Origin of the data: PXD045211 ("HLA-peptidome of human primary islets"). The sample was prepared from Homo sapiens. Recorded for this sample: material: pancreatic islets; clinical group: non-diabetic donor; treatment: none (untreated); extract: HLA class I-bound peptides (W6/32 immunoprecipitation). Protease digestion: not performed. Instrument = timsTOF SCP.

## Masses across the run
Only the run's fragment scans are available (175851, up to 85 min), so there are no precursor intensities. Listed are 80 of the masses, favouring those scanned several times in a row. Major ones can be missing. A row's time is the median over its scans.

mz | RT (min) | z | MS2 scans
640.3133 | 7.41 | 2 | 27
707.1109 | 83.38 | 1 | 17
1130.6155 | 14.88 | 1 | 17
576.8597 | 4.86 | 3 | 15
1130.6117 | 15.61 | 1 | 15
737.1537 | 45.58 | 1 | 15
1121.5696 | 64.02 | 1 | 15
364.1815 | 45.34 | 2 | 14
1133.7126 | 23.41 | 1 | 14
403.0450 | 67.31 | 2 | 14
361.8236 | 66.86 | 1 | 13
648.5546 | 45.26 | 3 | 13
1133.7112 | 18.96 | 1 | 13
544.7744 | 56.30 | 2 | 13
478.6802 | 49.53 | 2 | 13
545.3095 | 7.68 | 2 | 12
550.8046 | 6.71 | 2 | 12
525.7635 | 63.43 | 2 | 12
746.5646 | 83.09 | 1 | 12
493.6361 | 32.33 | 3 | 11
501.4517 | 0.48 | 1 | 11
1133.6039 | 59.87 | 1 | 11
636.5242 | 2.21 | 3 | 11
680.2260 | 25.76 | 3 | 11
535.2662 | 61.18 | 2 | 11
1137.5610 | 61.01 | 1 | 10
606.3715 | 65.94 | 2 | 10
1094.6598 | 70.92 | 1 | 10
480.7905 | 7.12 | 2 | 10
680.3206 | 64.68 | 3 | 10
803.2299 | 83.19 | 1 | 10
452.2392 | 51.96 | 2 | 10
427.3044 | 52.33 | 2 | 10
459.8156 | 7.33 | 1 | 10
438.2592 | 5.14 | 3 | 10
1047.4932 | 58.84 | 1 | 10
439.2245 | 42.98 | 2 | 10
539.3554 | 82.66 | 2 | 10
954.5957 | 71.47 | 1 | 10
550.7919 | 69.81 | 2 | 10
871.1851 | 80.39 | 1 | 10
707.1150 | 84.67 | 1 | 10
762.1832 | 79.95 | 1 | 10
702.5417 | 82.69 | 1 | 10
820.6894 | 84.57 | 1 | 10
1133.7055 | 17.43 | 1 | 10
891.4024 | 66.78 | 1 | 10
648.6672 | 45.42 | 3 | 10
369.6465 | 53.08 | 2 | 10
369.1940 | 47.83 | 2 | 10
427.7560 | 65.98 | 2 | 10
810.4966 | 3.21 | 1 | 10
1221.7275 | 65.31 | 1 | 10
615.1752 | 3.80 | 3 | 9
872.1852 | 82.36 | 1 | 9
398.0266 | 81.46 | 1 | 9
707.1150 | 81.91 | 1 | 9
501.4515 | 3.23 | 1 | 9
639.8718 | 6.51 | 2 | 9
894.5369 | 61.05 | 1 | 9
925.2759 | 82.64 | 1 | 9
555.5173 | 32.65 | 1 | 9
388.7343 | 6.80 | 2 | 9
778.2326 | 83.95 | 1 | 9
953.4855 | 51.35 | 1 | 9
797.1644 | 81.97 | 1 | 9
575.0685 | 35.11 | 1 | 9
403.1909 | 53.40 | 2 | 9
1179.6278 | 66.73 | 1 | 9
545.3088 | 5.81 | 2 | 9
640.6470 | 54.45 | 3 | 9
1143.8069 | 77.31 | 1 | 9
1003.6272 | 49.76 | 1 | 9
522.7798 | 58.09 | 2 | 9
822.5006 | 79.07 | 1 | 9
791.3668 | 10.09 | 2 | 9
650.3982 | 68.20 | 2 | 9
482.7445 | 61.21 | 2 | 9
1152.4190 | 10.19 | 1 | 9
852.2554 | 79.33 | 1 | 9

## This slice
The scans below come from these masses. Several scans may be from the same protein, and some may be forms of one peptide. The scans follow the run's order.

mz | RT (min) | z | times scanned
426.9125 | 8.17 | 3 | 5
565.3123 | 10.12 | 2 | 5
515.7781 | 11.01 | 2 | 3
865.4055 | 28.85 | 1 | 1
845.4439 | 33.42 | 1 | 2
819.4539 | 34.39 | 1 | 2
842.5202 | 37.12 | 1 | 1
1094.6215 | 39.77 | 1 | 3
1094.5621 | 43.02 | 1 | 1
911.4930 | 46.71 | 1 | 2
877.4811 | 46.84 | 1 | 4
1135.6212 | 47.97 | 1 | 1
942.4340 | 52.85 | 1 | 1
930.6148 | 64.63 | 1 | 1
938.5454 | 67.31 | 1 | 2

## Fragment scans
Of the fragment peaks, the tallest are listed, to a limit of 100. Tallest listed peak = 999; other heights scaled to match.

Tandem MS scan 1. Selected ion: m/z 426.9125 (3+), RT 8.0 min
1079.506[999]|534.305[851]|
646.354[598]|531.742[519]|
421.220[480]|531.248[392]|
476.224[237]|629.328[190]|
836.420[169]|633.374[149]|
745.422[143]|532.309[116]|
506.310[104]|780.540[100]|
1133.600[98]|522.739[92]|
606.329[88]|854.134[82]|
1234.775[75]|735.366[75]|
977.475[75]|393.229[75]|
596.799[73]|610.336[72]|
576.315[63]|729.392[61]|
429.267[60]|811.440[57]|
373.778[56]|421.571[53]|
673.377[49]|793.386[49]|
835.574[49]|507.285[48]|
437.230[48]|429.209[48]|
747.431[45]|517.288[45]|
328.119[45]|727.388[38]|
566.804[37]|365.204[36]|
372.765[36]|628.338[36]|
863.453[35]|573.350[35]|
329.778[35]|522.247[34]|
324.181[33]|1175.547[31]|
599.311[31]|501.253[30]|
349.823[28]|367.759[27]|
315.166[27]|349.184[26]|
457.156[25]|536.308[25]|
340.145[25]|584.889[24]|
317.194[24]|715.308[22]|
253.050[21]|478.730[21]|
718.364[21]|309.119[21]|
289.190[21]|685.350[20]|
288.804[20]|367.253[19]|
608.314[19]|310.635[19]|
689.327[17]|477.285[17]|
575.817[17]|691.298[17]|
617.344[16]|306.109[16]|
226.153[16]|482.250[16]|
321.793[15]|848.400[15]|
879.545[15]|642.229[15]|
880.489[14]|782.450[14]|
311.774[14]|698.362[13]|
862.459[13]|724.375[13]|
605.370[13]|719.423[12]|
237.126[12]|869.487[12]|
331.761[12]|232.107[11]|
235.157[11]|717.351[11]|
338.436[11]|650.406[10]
Hits: {"RTYLVNDKAAK": "almost certain, 99%"}
Source protein: Proton-coupled zinc antiporter SLC30A8 (SLC30A8, Q8IWU4)
Fragment assignments: 289.19 is y(3) | 315.17 is y(6)-NH3^2 | 317.19 is b(5)^2 | 365.20 is b(6)-H2O^2 | 393.23 is a(3) | 421.22 is b(3) | 429.21 is internal NDKA | 506.31 is a(4) | 517.29 is b(4)-NH3 | 532.31 is y(5) | 534.31 is b(4) | 566.80 is b(10)^2 | 605.37 is a(5) | 628.34 is y(6)-H2O | 629.33 is y(6)-NH3 | 633.37 is b(5) | 646.35 is y(6) | 719.42 is a(6) | 729.39 is b(6)-H2O | 745.42 is y(7) | 747.43 is b(6) | 862.46 is b(7)

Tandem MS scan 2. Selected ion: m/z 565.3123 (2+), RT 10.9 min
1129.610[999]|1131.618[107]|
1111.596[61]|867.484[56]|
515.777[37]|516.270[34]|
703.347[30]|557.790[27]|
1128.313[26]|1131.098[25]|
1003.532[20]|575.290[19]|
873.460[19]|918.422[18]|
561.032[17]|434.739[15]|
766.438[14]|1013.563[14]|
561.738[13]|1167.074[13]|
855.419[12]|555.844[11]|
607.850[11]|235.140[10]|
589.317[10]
Hits: {"VYTKMMTKK": "highly likely, 90%"}
Source protein: Glucose-6-phosphate 1-dehydrogenase (G6PD, P11413)
Fragment assignments: 235.14 is a(2) | 515.78 is y(8)^2 | 516.27 is y(8)^2 iso1 | 766.44 is y(6) | 855.42 is b(7) | 867.48 is y(7) | 1129.61 is precursor

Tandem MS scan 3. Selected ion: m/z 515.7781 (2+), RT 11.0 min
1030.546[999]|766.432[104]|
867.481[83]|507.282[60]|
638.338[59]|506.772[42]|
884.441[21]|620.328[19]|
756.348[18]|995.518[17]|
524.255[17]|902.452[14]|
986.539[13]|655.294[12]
Relative to scan 2, this peptide measures about 99.07 Da lighter. Recurring here: scan 2's y(6) and y(7). Shifted by that mass: that scan's b(7) to 756.35 (b(6) here).
Hits: {"YTKMMTKK": "almost certain, 99%"}
Source protein: Glucose-6-phosphate 1-dehydrogenase (G6PD, P11413)
Fragment assignments: 506.77 is precursor-H2O^2 | 524.26 is b(4) | 620.33 is y(5)-H2O | 638.34 is y(5) | 655.29 is b(5) | 756.35 is b(6) | 766.43 is y(6) | 867.48 is y(7) | 884.44 is b(7) | 1030.55 is precursor

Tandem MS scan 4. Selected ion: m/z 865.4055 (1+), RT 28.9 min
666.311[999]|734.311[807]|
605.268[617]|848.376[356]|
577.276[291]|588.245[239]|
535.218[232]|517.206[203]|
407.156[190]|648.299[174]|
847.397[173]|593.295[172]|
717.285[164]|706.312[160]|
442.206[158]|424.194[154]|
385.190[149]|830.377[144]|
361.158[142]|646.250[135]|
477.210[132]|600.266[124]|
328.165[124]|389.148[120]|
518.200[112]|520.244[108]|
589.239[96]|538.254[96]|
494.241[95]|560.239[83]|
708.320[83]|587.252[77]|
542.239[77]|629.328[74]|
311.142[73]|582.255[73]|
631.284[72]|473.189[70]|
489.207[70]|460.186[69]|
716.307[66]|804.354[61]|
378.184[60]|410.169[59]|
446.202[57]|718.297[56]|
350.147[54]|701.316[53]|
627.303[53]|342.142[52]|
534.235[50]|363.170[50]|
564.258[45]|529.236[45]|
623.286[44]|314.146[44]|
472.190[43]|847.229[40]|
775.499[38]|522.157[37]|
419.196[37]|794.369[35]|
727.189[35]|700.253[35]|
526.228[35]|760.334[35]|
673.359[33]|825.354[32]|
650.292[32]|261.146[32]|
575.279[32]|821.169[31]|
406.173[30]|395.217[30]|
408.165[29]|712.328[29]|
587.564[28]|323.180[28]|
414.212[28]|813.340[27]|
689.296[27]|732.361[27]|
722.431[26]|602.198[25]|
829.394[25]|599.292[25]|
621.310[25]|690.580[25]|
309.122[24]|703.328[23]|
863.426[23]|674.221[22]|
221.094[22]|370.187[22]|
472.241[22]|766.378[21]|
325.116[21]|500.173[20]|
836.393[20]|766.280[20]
Hits: {"AQQGGYEI": "almost certain, 99%"}
Source protein: Kinesin light chain 1 (KLC1, Q07866) (or a close relative)
Fragment assignments: 221.09 is internal GY | 261.15 is y(2) | 314.15 is internal QQG | 328.17 is b(3) | 385.19 is b(4) | 406.17 is internal QGGY | 407.16 is internal GGYE | 408.17 is internal GGYE iso1 | 414.21 is a(5) | 442.21 is b(5) | 520.24 is y(5)-H2O | 538.25 is y(5) | 577.28 is a(6) | 587.25 is b(6)-H2O | 588.25 is b(6)-NH3 | 589.24 is b(6)-NH3 iso1 | 605.27 is b(6) | 648.30 is y(6)-H2O | 666.31 is y(6) | 706.31 is a(7) | 716.31 is b(7)-H2O | 717.29 is b(7)-NH3 | 718.30 is b(7)-NH3 iso1 | 734.31 is b(7) | 794.37 is y(7) | 847.40 is precursor-H2O | 848.38 is precursor-NH3

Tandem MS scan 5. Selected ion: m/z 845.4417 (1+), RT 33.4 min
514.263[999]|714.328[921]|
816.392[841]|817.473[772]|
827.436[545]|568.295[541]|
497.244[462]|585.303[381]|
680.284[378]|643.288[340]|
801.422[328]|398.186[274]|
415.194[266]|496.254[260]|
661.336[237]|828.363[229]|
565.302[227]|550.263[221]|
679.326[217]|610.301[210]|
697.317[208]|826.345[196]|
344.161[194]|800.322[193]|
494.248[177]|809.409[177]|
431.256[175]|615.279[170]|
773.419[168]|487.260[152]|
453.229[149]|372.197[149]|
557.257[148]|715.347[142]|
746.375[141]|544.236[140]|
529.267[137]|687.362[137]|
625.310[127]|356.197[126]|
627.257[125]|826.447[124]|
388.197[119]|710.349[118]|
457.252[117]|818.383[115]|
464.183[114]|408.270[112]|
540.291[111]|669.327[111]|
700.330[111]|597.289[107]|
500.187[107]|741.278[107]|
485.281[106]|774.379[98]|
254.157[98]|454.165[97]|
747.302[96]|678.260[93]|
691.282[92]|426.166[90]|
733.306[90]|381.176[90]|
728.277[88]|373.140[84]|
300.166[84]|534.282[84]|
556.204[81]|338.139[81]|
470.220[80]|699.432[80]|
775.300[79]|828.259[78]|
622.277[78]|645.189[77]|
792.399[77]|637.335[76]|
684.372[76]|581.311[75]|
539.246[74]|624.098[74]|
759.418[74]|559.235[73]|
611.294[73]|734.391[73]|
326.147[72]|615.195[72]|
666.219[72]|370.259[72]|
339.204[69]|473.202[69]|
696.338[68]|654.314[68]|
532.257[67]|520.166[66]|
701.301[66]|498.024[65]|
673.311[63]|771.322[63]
Hits: {"ASNAAVAEL": "almost certain, 99%"}
Source protein: Trafficking protein particle complex subunit 13 (TRAPPC13, A5PLN9)
Fragment assignments: 326.15 is b(4)-H2O | 344.16 is b(4) | 356.20 is internal NAAV | 415.19 is b(5) | 431.26 is y(4) | 496.25 is b(6)-H2O | 497.24 is b(6)-NH3 | 514.26 is b(6) | 568.30 is b(7)-NH3 | 585.30 is b(7) | 687.36 is y(7) | 696.34 is b(8)-H2O | 697.32 is b(8)-NH3 | 714.33 is b(8) | 774.38 is y(8) | 827.44 is precursor-H2O

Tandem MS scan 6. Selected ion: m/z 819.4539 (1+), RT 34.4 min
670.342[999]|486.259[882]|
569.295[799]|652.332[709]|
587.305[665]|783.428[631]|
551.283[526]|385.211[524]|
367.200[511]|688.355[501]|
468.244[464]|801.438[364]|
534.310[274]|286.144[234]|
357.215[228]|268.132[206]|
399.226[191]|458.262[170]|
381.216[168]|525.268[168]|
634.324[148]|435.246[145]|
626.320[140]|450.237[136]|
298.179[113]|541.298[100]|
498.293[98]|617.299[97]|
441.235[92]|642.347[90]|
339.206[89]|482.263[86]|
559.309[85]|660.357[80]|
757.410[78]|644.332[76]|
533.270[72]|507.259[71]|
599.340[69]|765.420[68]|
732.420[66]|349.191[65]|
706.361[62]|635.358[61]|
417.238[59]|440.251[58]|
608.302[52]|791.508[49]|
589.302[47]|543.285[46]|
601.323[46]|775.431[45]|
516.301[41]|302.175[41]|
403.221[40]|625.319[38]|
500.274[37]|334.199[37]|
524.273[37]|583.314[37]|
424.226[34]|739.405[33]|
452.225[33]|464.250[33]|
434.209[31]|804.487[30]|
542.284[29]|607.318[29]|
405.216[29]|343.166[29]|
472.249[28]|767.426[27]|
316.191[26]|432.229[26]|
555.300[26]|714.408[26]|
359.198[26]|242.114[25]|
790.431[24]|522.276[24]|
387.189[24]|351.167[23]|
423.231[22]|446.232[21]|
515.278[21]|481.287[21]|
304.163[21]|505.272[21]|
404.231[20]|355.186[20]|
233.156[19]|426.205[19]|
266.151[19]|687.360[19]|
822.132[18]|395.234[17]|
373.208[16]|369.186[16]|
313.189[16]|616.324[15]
Hits: {"SPTVTTTL": "almost certain, 99%"}
Source protein: Kinesin light chain 1 (KLC1, Q07866)
Fragment assignments: 233.16 is y(2) | 286.14 is b(3) | 298.18 is internal PTV | 302.18 is internal TVT | 316.19 is y(3)-H2O | 334.20 is y(3) | 357.22 is a(4) | 367.20 is b(4)-H2O | 385.21 is b(4) | 399.23 is internal PTVT | 403.22 is internal TVTT | 404.23 is internal TVTT iso1 | 417.24 is y(4)-H2O | 435.25 is y(4) | 458.26 is a(5) | 468.24 is b(5)-H2O | 486.26 is b(5) | 500.27 is internal PTVTT | 516.30 is y(5)-H2O | 534.31 is y(5) | 559.31 is a(6) | 569.30 is b(6)-H2O | 587.31 is b(6) | 601.32 is internal PTVTTT | 635.36 is y(6) | 660.36 is a(7) | 670.34 is b(7)-H2O | 688.36 is b(7) | 714.41 is y(7)-H2O | 732.42 is y(7) | 801.44 is precursor-H2O

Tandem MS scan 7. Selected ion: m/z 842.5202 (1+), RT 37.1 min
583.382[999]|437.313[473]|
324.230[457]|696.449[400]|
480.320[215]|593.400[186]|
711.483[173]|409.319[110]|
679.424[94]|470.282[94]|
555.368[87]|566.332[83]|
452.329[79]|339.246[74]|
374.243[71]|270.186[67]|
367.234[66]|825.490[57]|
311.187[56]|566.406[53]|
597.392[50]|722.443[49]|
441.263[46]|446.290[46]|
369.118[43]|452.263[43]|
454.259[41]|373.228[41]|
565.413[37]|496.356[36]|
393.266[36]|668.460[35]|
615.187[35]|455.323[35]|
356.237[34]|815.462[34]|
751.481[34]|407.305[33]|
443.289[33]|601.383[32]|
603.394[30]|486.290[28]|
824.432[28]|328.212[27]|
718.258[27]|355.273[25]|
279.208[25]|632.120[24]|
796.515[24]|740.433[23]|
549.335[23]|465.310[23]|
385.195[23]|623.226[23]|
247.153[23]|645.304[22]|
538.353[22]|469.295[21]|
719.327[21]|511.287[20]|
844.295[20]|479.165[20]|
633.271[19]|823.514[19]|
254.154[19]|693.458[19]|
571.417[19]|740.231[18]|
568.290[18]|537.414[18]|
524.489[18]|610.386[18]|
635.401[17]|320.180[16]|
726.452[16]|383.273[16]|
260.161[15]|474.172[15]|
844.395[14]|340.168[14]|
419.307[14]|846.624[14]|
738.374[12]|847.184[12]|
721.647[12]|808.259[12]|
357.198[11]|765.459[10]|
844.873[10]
Hits: {"MKPILLQ": "highly likely, 85%"}
Fragment assignments: 260.16 is y(2) | 324.23 is internal PIL | 339.25 is internal KPI | 357.20 is b(3) | 437.31 is internal PILL | 452.26 is b(4)-H2O | 452.33 is internal KPIL | 469.30 is y(4)-NH3 | 470.28 is b(4) | 566.33 is b(5)-NH3 | 668.46 is a(6) | 679.42 is b(6)-NH3 | 696.45 is b(6) | 711.48 is y(6) | 825.49 is precursor-NH3

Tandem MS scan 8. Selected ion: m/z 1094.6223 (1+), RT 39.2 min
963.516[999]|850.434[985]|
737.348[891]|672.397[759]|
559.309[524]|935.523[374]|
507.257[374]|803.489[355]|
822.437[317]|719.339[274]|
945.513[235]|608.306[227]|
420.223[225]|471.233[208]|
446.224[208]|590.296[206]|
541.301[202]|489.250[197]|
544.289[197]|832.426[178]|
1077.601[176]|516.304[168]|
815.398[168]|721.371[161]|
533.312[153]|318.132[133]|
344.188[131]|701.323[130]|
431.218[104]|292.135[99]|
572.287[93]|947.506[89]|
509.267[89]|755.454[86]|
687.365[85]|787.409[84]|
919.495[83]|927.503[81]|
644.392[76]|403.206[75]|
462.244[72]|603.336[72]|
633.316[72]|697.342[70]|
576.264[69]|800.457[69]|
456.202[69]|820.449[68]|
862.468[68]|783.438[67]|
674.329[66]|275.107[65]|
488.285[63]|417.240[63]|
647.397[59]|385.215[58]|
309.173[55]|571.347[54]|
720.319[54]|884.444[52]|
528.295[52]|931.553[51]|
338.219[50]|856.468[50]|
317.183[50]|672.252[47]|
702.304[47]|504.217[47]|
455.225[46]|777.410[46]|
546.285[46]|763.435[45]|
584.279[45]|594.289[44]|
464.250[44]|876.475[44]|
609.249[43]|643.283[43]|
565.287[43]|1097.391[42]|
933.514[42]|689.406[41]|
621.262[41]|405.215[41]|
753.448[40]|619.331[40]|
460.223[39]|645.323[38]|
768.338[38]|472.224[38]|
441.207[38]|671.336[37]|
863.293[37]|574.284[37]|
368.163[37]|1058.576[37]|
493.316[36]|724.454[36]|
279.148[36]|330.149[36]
Hits: {"YQKSTELLI": "almost certain, 99%"}
Source protein: Histone H3.3 (H3-3A, P84243) (or a close relative)
Fragment assignments: 317.18 is internal KST | 318.13 is internal STE | 344.19 is internal QKS | 420.22 is b(3) | 431.22 is internal STEL | 446.22 is internal KSTE | 489.25 is b(4)-H2O | 507.26 is b(4) | 590.30 is b(5)-H2O | 608.31 is b(5) | 719.34 is b(6)-H2O | 720.32 is b(6)-NH3 | 737.35 is b(6) | 803.49 is y(7) | 822.44 is a(7) | 832.43 is b(7)-H2O | 850.43 is b(7) | 931.55 is y(8) | 935.52 is a(8) | 945.51 is b(8)-H2O | 963.52 is b(8)

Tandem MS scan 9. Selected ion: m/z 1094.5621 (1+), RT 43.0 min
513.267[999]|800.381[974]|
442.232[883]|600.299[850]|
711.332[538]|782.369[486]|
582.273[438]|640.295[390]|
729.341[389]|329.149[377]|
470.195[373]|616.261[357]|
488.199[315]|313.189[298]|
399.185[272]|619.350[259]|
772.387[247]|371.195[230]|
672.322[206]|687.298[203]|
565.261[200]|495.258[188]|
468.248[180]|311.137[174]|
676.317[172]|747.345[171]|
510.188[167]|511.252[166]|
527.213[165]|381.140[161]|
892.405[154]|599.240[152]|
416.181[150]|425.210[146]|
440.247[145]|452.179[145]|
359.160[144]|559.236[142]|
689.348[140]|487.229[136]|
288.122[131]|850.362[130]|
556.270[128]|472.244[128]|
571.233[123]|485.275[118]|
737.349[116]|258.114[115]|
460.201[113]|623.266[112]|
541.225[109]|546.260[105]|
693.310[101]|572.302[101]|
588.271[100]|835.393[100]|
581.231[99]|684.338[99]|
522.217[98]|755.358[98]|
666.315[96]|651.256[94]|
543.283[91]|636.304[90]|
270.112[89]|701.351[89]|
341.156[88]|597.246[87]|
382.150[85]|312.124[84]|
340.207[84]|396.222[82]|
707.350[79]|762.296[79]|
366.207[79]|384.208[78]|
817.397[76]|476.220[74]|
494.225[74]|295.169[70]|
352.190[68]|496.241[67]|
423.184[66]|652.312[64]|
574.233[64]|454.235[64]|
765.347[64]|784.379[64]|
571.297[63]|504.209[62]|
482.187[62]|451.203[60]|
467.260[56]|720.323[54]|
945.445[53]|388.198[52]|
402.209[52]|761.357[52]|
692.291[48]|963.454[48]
Hits: {"ALQEASEAYL": "highly likely, 90%"}
Source protein: Histone H3.3 (H3-3A, P84243) (or a close relative)
Fragment assignments: 270.11 is internal EAS-H2O | 288.12 is internal EAS | 295.17 is y(2) | 311.14 is internal QEA-H2O | 313.19 is b(3) | 329.15 is internal QEA | 359.16 is internal ASEA | 366.21 is y(3) | 371.20 is internal LQE | 416.18 is internal QEAS | 442.23 is b(4) | 485.28 is a(5) | 495.26 is y(4) | 496.24 is b(5)-NH3 | 513.27 is b(5) | 572.30 is a(6) | 582.27 is y(5) | 600.30 is b(6) | 701.35 is a(7) | 711.33 is b(7)-H2O | 729.34 is b(7) | 772.39 is a(8) | 782.37 is y(7) | 800.38 is b(8) | 892.41 is y(8)-H2O | 945.45 is b(9)-H2O | 963.45 is b(9)

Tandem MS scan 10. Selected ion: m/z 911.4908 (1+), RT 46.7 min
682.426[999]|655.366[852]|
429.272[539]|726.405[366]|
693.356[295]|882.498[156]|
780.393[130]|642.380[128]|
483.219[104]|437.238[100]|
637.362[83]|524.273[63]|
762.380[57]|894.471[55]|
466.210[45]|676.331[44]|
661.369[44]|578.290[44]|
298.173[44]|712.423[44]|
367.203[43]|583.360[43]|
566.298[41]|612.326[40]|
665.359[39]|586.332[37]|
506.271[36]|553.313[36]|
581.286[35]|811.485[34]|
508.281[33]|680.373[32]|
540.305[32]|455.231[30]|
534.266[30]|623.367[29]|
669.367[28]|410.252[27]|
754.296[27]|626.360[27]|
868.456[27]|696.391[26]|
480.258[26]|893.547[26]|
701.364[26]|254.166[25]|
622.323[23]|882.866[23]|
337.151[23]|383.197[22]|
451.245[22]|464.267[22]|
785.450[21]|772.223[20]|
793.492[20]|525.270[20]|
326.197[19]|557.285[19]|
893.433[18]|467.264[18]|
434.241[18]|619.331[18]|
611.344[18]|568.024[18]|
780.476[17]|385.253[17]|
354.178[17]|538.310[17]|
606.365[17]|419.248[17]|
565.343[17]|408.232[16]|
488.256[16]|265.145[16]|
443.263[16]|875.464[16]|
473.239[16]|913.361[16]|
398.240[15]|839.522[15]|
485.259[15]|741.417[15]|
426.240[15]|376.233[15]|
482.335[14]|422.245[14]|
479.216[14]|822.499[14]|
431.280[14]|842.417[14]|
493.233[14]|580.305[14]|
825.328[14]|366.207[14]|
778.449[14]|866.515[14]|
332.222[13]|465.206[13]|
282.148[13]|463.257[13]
Hits: {"GQAPEPLSL": "highly likely, 95%"}
Source protein: Doublesex- and mab-3-related transcription factor C1 (DMRTC1, Q5HYR2)
Fragment assignments: 298.17 is internal PLS | 332.22 is y(3) | 337.15 is b(4)-NH3 | 354.18 is b(4) | 429.27 is y(4) | 437.24 is internal PEPL | 455.23 is a(5) | 465.21 is b(5)-H2O | 483.22 is b(5) | 524.27 is internal PEPLS | 525.27 is internal PEPLS iso1 | 540.31 is y(5)-H2O | 637.36 is y(6)-H2O | 655.37 is y(6) | 665.36 is a(7) | 676.33 is b(7)-NH3 | 693.36 is b(7) | 726.41 is y(7) | 762.38 is b(8)-H2O | 780.39 is b(8) | 894.47 is precursor-NH3

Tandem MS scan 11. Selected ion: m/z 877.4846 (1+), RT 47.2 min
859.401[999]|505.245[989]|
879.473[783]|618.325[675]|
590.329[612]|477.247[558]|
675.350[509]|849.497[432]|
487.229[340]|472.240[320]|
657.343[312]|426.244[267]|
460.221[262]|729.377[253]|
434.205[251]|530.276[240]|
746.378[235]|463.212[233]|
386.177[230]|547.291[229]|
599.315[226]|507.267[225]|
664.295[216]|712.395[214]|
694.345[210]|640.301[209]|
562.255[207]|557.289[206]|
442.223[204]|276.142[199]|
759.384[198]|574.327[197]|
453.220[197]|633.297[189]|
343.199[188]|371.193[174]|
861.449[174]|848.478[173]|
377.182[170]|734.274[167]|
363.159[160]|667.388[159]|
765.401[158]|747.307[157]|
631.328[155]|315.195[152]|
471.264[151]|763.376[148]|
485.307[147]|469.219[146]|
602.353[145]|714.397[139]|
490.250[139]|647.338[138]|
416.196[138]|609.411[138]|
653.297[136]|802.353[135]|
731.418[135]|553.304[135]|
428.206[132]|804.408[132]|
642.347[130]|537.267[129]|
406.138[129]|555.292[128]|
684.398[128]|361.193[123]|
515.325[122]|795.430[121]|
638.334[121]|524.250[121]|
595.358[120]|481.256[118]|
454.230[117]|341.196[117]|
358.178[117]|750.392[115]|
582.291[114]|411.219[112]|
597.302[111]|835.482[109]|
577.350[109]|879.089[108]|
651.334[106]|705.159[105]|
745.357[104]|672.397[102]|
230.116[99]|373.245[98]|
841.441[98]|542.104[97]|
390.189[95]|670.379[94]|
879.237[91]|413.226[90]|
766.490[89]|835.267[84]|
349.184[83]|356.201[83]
Hits: {"FQSAAIGAL": "highly likely, 95%"}
Source protein: Histone H3.3 (H3-3A, P84243) (or a close relative)
Fragment assignments: 230.12 is internal SAA | 276.14 is b(2) | 343.20 is internal SAAI | 358.18 is internal QSAA | 363.16 is b(3) | 373.25 is y(4) | 416.20 is b(4)-H2O | 434.21 is b(4) | 477.25 is a(5) | 487.23 is b(5)-H2O | 505.25 is b(5) | 515.33 is y(6) | 590.33 is a(6) | 602.35 is y(7) | 618.33 is b(6) | 657.34 is b(7)-H2O | 675.35 is b(7) | 712.40 is y(8)-H2O | 729.38 is b(8)-NH3 | 746.38 is b(8)

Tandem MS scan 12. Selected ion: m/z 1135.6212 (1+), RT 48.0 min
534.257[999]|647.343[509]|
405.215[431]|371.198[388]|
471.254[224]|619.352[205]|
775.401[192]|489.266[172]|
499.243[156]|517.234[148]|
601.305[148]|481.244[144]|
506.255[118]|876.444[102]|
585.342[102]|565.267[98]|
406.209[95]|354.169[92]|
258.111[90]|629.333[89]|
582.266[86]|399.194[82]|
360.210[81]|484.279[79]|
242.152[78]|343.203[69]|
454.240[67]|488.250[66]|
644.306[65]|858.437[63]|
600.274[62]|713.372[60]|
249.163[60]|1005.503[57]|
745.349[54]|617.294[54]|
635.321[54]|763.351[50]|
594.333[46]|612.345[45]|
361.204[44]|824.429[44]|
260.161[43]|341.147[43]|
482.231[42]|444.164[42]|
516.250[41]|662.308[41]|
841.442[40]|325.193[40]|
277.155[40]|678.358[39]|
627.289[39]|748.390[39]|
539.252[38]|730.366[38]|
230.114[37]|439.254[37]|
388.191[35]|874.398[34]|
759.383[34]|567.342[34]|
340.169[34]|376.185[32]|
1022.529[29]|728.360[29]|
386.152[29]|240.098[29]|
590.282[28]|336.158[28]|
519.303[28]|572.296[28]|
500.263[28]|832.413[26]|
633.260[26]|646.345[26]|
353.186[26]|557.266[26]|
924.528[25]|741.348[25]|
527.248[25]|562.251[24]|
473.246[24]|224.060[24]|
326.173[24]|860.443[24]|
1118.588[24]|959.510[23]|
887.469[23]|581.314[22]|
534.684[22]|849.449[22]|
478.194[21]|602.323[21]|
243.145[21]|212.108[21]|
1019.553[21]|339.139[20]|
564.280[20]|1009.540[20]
Hits: {"YLQEIQTQL": "almost certain, 99%"}
Source protein: Sentrin-specific protease 7 (SENP7, Q9BQF6)
Fragment assignments: 230.11 is internal QT | 240.10 is internal QE-H2O | 242.15 is y(2)-H2O | 249.16 is a(2) | 258.11 is internal QE | 260.16 is y(2) | 277.16 is b(2) | 343.20 is y(3)-H2O | 353.19 is internal LQE-H2O | 361.20 is y(3) | 371.20 is internal LQE | 405.22 is b(3) | 471.25 is y(4)-H2O | 484.28 is internal LQEI | 489.27 is y(4) | 506.26 is a(4) | 516.25 is b(4)-H2O | 517.23 is b(4)-NH3 | 534.26 is b(4) | 619.35 is a(5) | 629.33 is b(5)-H2O | 647.34 is b(5) | 775.40 is b(6) | 841.44 is y(7)-H2O | 858.44 is b(7)-H2O | 876.44 is b(7) | 1118.59 is precursor-NH3

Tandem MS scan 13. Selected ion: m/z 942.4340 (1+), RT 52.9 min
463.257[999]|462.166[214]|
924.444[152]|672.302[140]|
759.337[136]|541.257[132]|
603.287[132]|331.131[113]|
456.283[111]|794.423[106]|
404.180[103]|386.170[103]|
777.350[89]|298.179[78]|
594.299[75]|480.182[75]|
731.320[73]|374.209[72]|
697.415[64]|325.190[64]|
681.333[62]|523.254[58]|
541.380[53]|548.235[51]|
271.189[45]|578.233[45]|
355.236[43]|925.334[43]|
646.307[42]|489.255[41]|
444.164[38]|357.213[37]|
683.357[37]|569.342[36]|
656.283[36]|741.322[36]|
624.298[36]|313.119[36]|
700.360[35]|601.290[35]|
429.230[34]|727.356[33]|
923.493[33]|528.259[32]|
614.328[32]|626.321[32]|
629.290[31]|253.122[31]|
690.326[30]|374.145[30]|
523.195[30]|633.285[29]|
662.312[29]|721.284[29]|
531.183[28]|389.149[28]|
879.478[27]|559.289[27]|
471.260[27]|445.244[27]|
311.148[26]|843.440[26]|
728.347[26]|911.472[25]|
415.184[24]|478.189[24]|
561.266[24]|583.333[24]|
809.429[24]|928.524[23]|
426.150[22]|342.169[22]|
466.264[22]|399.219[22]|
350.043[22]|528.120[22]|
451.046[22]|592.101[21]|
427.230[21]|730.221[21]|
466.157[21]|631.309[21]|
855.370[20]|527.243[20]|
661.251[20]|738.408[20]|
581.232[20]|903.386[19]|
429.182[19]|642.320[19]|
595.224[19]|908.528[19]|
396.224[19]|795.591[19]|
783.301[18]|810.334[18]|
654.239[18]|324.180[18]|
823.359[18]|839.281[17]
Hits: {"SSSSMPLSF": "almost certain, 99%"}
Source protein: Uncharacterized protein C14orf119 (C14orf119, Q9NWQ9)
Fragment assignments: 253.12 is y(2) | 298.18 is internal PLS | 331.13 is b(4)-H2O | 445.24 is y(4)-H2O | 462.17 is b(5)-H2O | 463.26 is y(4) | 480.18 is b(5) | 594.30 is y(5) | 672.30 is b(7)-H2O | 681.33 is y(6) | 690.33 is b(7) | 759.34 is b(8)-H2O | 777.35 is b(8) | 924.44 is precursor-H2O

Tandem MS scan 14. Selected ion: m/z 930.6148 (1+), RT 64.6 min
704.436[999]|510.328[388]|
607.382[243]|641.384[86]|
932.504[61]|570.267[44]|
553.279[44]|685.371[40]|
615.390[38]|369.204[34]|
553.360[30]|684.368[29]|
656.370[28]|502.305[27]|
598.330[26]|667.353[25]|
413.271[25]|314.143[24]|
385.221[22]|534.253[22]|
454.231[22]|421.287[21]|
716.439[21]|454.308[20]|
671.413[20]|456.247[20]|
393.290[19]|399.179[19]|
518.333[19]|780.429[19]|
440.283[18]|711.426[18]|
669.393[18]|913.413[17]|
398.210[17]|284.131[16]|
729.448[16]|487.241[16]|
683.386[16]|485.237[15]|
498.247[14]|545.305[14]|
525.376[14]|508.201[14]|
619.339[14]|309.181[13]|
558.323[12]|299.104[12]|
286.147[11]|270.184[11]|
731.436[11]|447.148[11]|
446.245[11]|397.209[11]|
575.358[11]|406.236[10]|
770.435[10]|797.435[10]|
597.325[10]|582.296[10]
Hits: {"LLPPPPLLA": "almost certain, 98%"}
Source protein: Astrotactin-2 (ASTN2, O75129)
Fragment assignments: 393.29 is a(4) | 413.27 is y(4) | 421.29 is b(4) | 502.31 is internal PPPPL | 510.33 is y(5) | 518.33 is b(5) | 607.38 is y(6) | 615.39 is b(6) | 704.44 is y(7)

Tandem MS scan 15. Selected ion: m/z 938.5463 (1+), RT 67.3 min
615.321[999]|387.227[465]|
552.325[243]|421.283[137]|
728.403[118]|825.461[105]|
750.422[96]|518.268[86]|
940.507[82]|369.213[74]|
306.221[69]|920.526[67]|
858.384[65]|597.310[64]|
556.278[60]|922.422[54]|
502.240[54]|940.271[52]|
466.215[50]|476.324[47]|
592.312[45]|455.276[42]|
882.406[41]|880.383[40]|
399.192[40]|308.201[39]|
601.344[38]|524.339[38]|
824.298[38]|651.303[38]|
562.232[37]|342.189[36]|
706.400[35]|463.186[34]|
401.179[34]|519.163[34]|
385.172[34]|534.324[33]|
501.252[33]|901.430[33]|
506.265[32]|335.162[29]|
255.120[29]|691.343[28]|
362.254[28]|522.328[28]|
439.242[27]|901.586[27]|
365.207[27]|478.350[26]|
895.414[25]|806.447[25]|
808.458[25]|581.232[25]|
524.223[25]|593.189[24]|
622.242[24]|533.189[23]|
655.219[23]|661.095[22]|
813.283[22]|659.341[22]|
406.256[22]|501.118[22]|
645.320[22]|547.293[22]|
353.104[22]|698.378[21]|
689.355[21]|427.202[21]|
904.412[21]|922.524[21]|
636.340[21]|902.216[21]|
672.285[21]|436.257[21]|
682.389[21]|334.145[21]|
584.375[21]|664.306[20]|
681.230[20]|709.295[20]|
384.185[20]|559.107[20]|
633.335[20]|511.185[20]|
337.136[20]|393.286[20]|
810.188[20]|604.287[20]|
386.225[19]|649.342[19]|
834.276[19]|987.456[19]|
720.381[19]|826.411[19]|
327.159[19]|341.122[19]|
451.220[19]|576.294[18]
Hits: {"LPLPMPTGL": "almost certain, 99%"}
Source protein: Transcription factor Gibbin (AHDC1, Q5TGY3)
Fragment assignments: 308.20 is internal PLP | 342.19 is internal LPM | 369.21 is y(4)-H2O | 387.23 is y(4) | 393.29 is a(4) | 421.28 is b(4) | 427.20 is internal PMPT | 439.24 is internal PLPM | 518.27 is y(5) | 552.33 is b(5) | 597.31 is y(6)-H2O | 615.32 is y(6) | 728.40 is y(7) | 750.42 is b(7) | 825.46 is y(8) | 920.53 is precursor-H2O

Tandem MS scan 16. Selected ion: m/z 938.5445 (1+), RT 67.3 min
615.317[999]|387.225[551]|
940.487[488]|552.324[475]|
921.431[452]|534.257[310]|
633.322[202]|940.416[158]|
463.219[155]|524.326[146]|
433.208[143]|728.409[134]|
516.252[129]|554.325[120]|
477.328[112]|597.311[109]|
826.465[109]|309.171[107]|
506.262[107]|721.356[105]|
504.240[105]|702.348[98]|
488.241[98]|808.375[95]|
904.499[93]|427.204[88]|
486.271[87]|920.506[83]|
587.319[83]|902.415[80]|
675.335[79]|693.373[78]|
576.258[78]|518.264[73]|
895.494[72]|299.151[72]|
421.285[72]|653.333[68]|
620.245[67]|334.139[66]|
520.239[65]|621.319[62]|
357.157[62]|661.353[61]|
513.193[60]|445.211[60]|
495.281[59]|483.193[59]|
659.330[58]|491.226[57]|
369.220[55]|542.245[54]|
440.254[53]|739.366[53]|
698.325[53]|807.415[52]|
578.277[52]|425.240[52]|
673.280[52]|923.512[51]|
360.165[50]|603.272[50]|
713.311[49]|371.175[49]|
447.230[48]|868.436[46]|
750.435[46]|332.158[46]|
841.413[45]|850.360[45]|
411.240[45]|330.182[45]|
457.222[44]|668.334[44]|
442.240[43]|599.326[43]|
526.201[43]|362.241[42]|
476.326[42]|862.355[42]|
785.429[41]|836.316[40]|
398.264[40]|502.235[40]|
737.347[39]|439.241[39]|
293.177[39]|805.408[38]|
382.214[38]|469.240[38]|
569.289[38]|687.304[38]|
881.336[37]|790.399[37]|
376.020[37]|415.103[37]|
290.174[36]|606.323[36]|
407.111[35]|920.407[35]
Same precursor as scan 15 and at about the same time. Recurring here: scan 15's b(4), b(5), b(7), y(4), y(5), y(6) and y(7).
Hits: {"LPLPMPTGL": "almost certain, 99%"}
Source protein: Transcription factor Gibbin (AHDC1, Q5TGY3)
Fragment assignments: 290.17 is y(3) | 369.22 is y(4)-H2O | 387.23 is y(4) | 421.29 is b(4) | 427.20 is internal PMPT | 439.24 is internal PLPM | 518.26 is y(5) | 524.33 is a(5) | 552.32 is b(5) | 597.31 is y(6)-H2O | 615.32 is y(6) | 728.41 is y(7) | 750.44 is b(7) | 920.51 is precursor-H2O

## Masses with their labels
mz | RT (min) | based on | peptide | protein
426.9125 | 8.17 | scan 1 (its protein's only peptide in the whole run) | RTYLVNDKAAK | SLC30A8 (rests on one peptide)
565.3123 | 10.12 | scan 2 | VYTKMMTKK | G6PD
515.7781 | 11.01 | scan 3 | YTKMMTKK | G6PD
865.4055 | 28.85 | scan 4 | AQQGGYEI | KLC1 (or a close relative)
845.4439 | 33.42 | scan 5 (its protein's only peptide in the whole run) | ASNAAVAEL | TRAPPC13 (rests on one peptide)
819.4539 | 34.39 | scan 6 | SPTVTTTL | KLC1
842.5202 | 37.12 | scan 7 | MKPILLQ | -
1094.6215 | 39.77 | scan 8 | YQKSTELLI | H3-3A (or a close relative)
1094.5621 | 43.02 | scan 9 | ALQEASEAYL | H3-3A (or a close relative)
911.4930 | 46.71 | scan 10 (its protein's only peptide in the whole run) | GQAPEPLSL | DMRTC1 (rests on one peptide)
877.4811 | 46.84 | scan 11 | FQSAAIGAL | H3-3A (or a close relative)
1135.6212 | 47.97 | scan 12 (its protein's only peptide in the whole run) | YLQEIQTQL | SENP7 (rests on one peptide)
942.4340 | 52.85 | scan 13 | SSSSMPLSF | C14orf119
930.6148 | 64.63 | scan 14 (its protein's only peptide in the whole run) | LLPPPPLLA | ASTN2 (rests on one peptide)
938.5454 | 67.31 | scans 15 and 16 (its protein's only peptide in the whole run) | LPLPMPTGL | AHDC1 (rests on one peptide)

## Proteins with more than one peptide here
- Scans 2 and 3: 2 peptides of Glucose-6-phosphate 1-dehydrogenase (G6PD, P11413). These scans cover residues 400-408 of its 515 residues.
- Scans 4 and 6: 2 peptides of Kinesin light chain 1 (KLC1, Q07866). These scans cover residues 202-209 and 460-467 of its 573 residues. 1 of the peptides could also come from a close relative.
- Scans 8, 9 and 11: 3 peptides of Histone H3.3 (H3-3A, P84243). These scans cover residues 55-63 and 85-101 of its 136 residues. Each could also come from a close relative.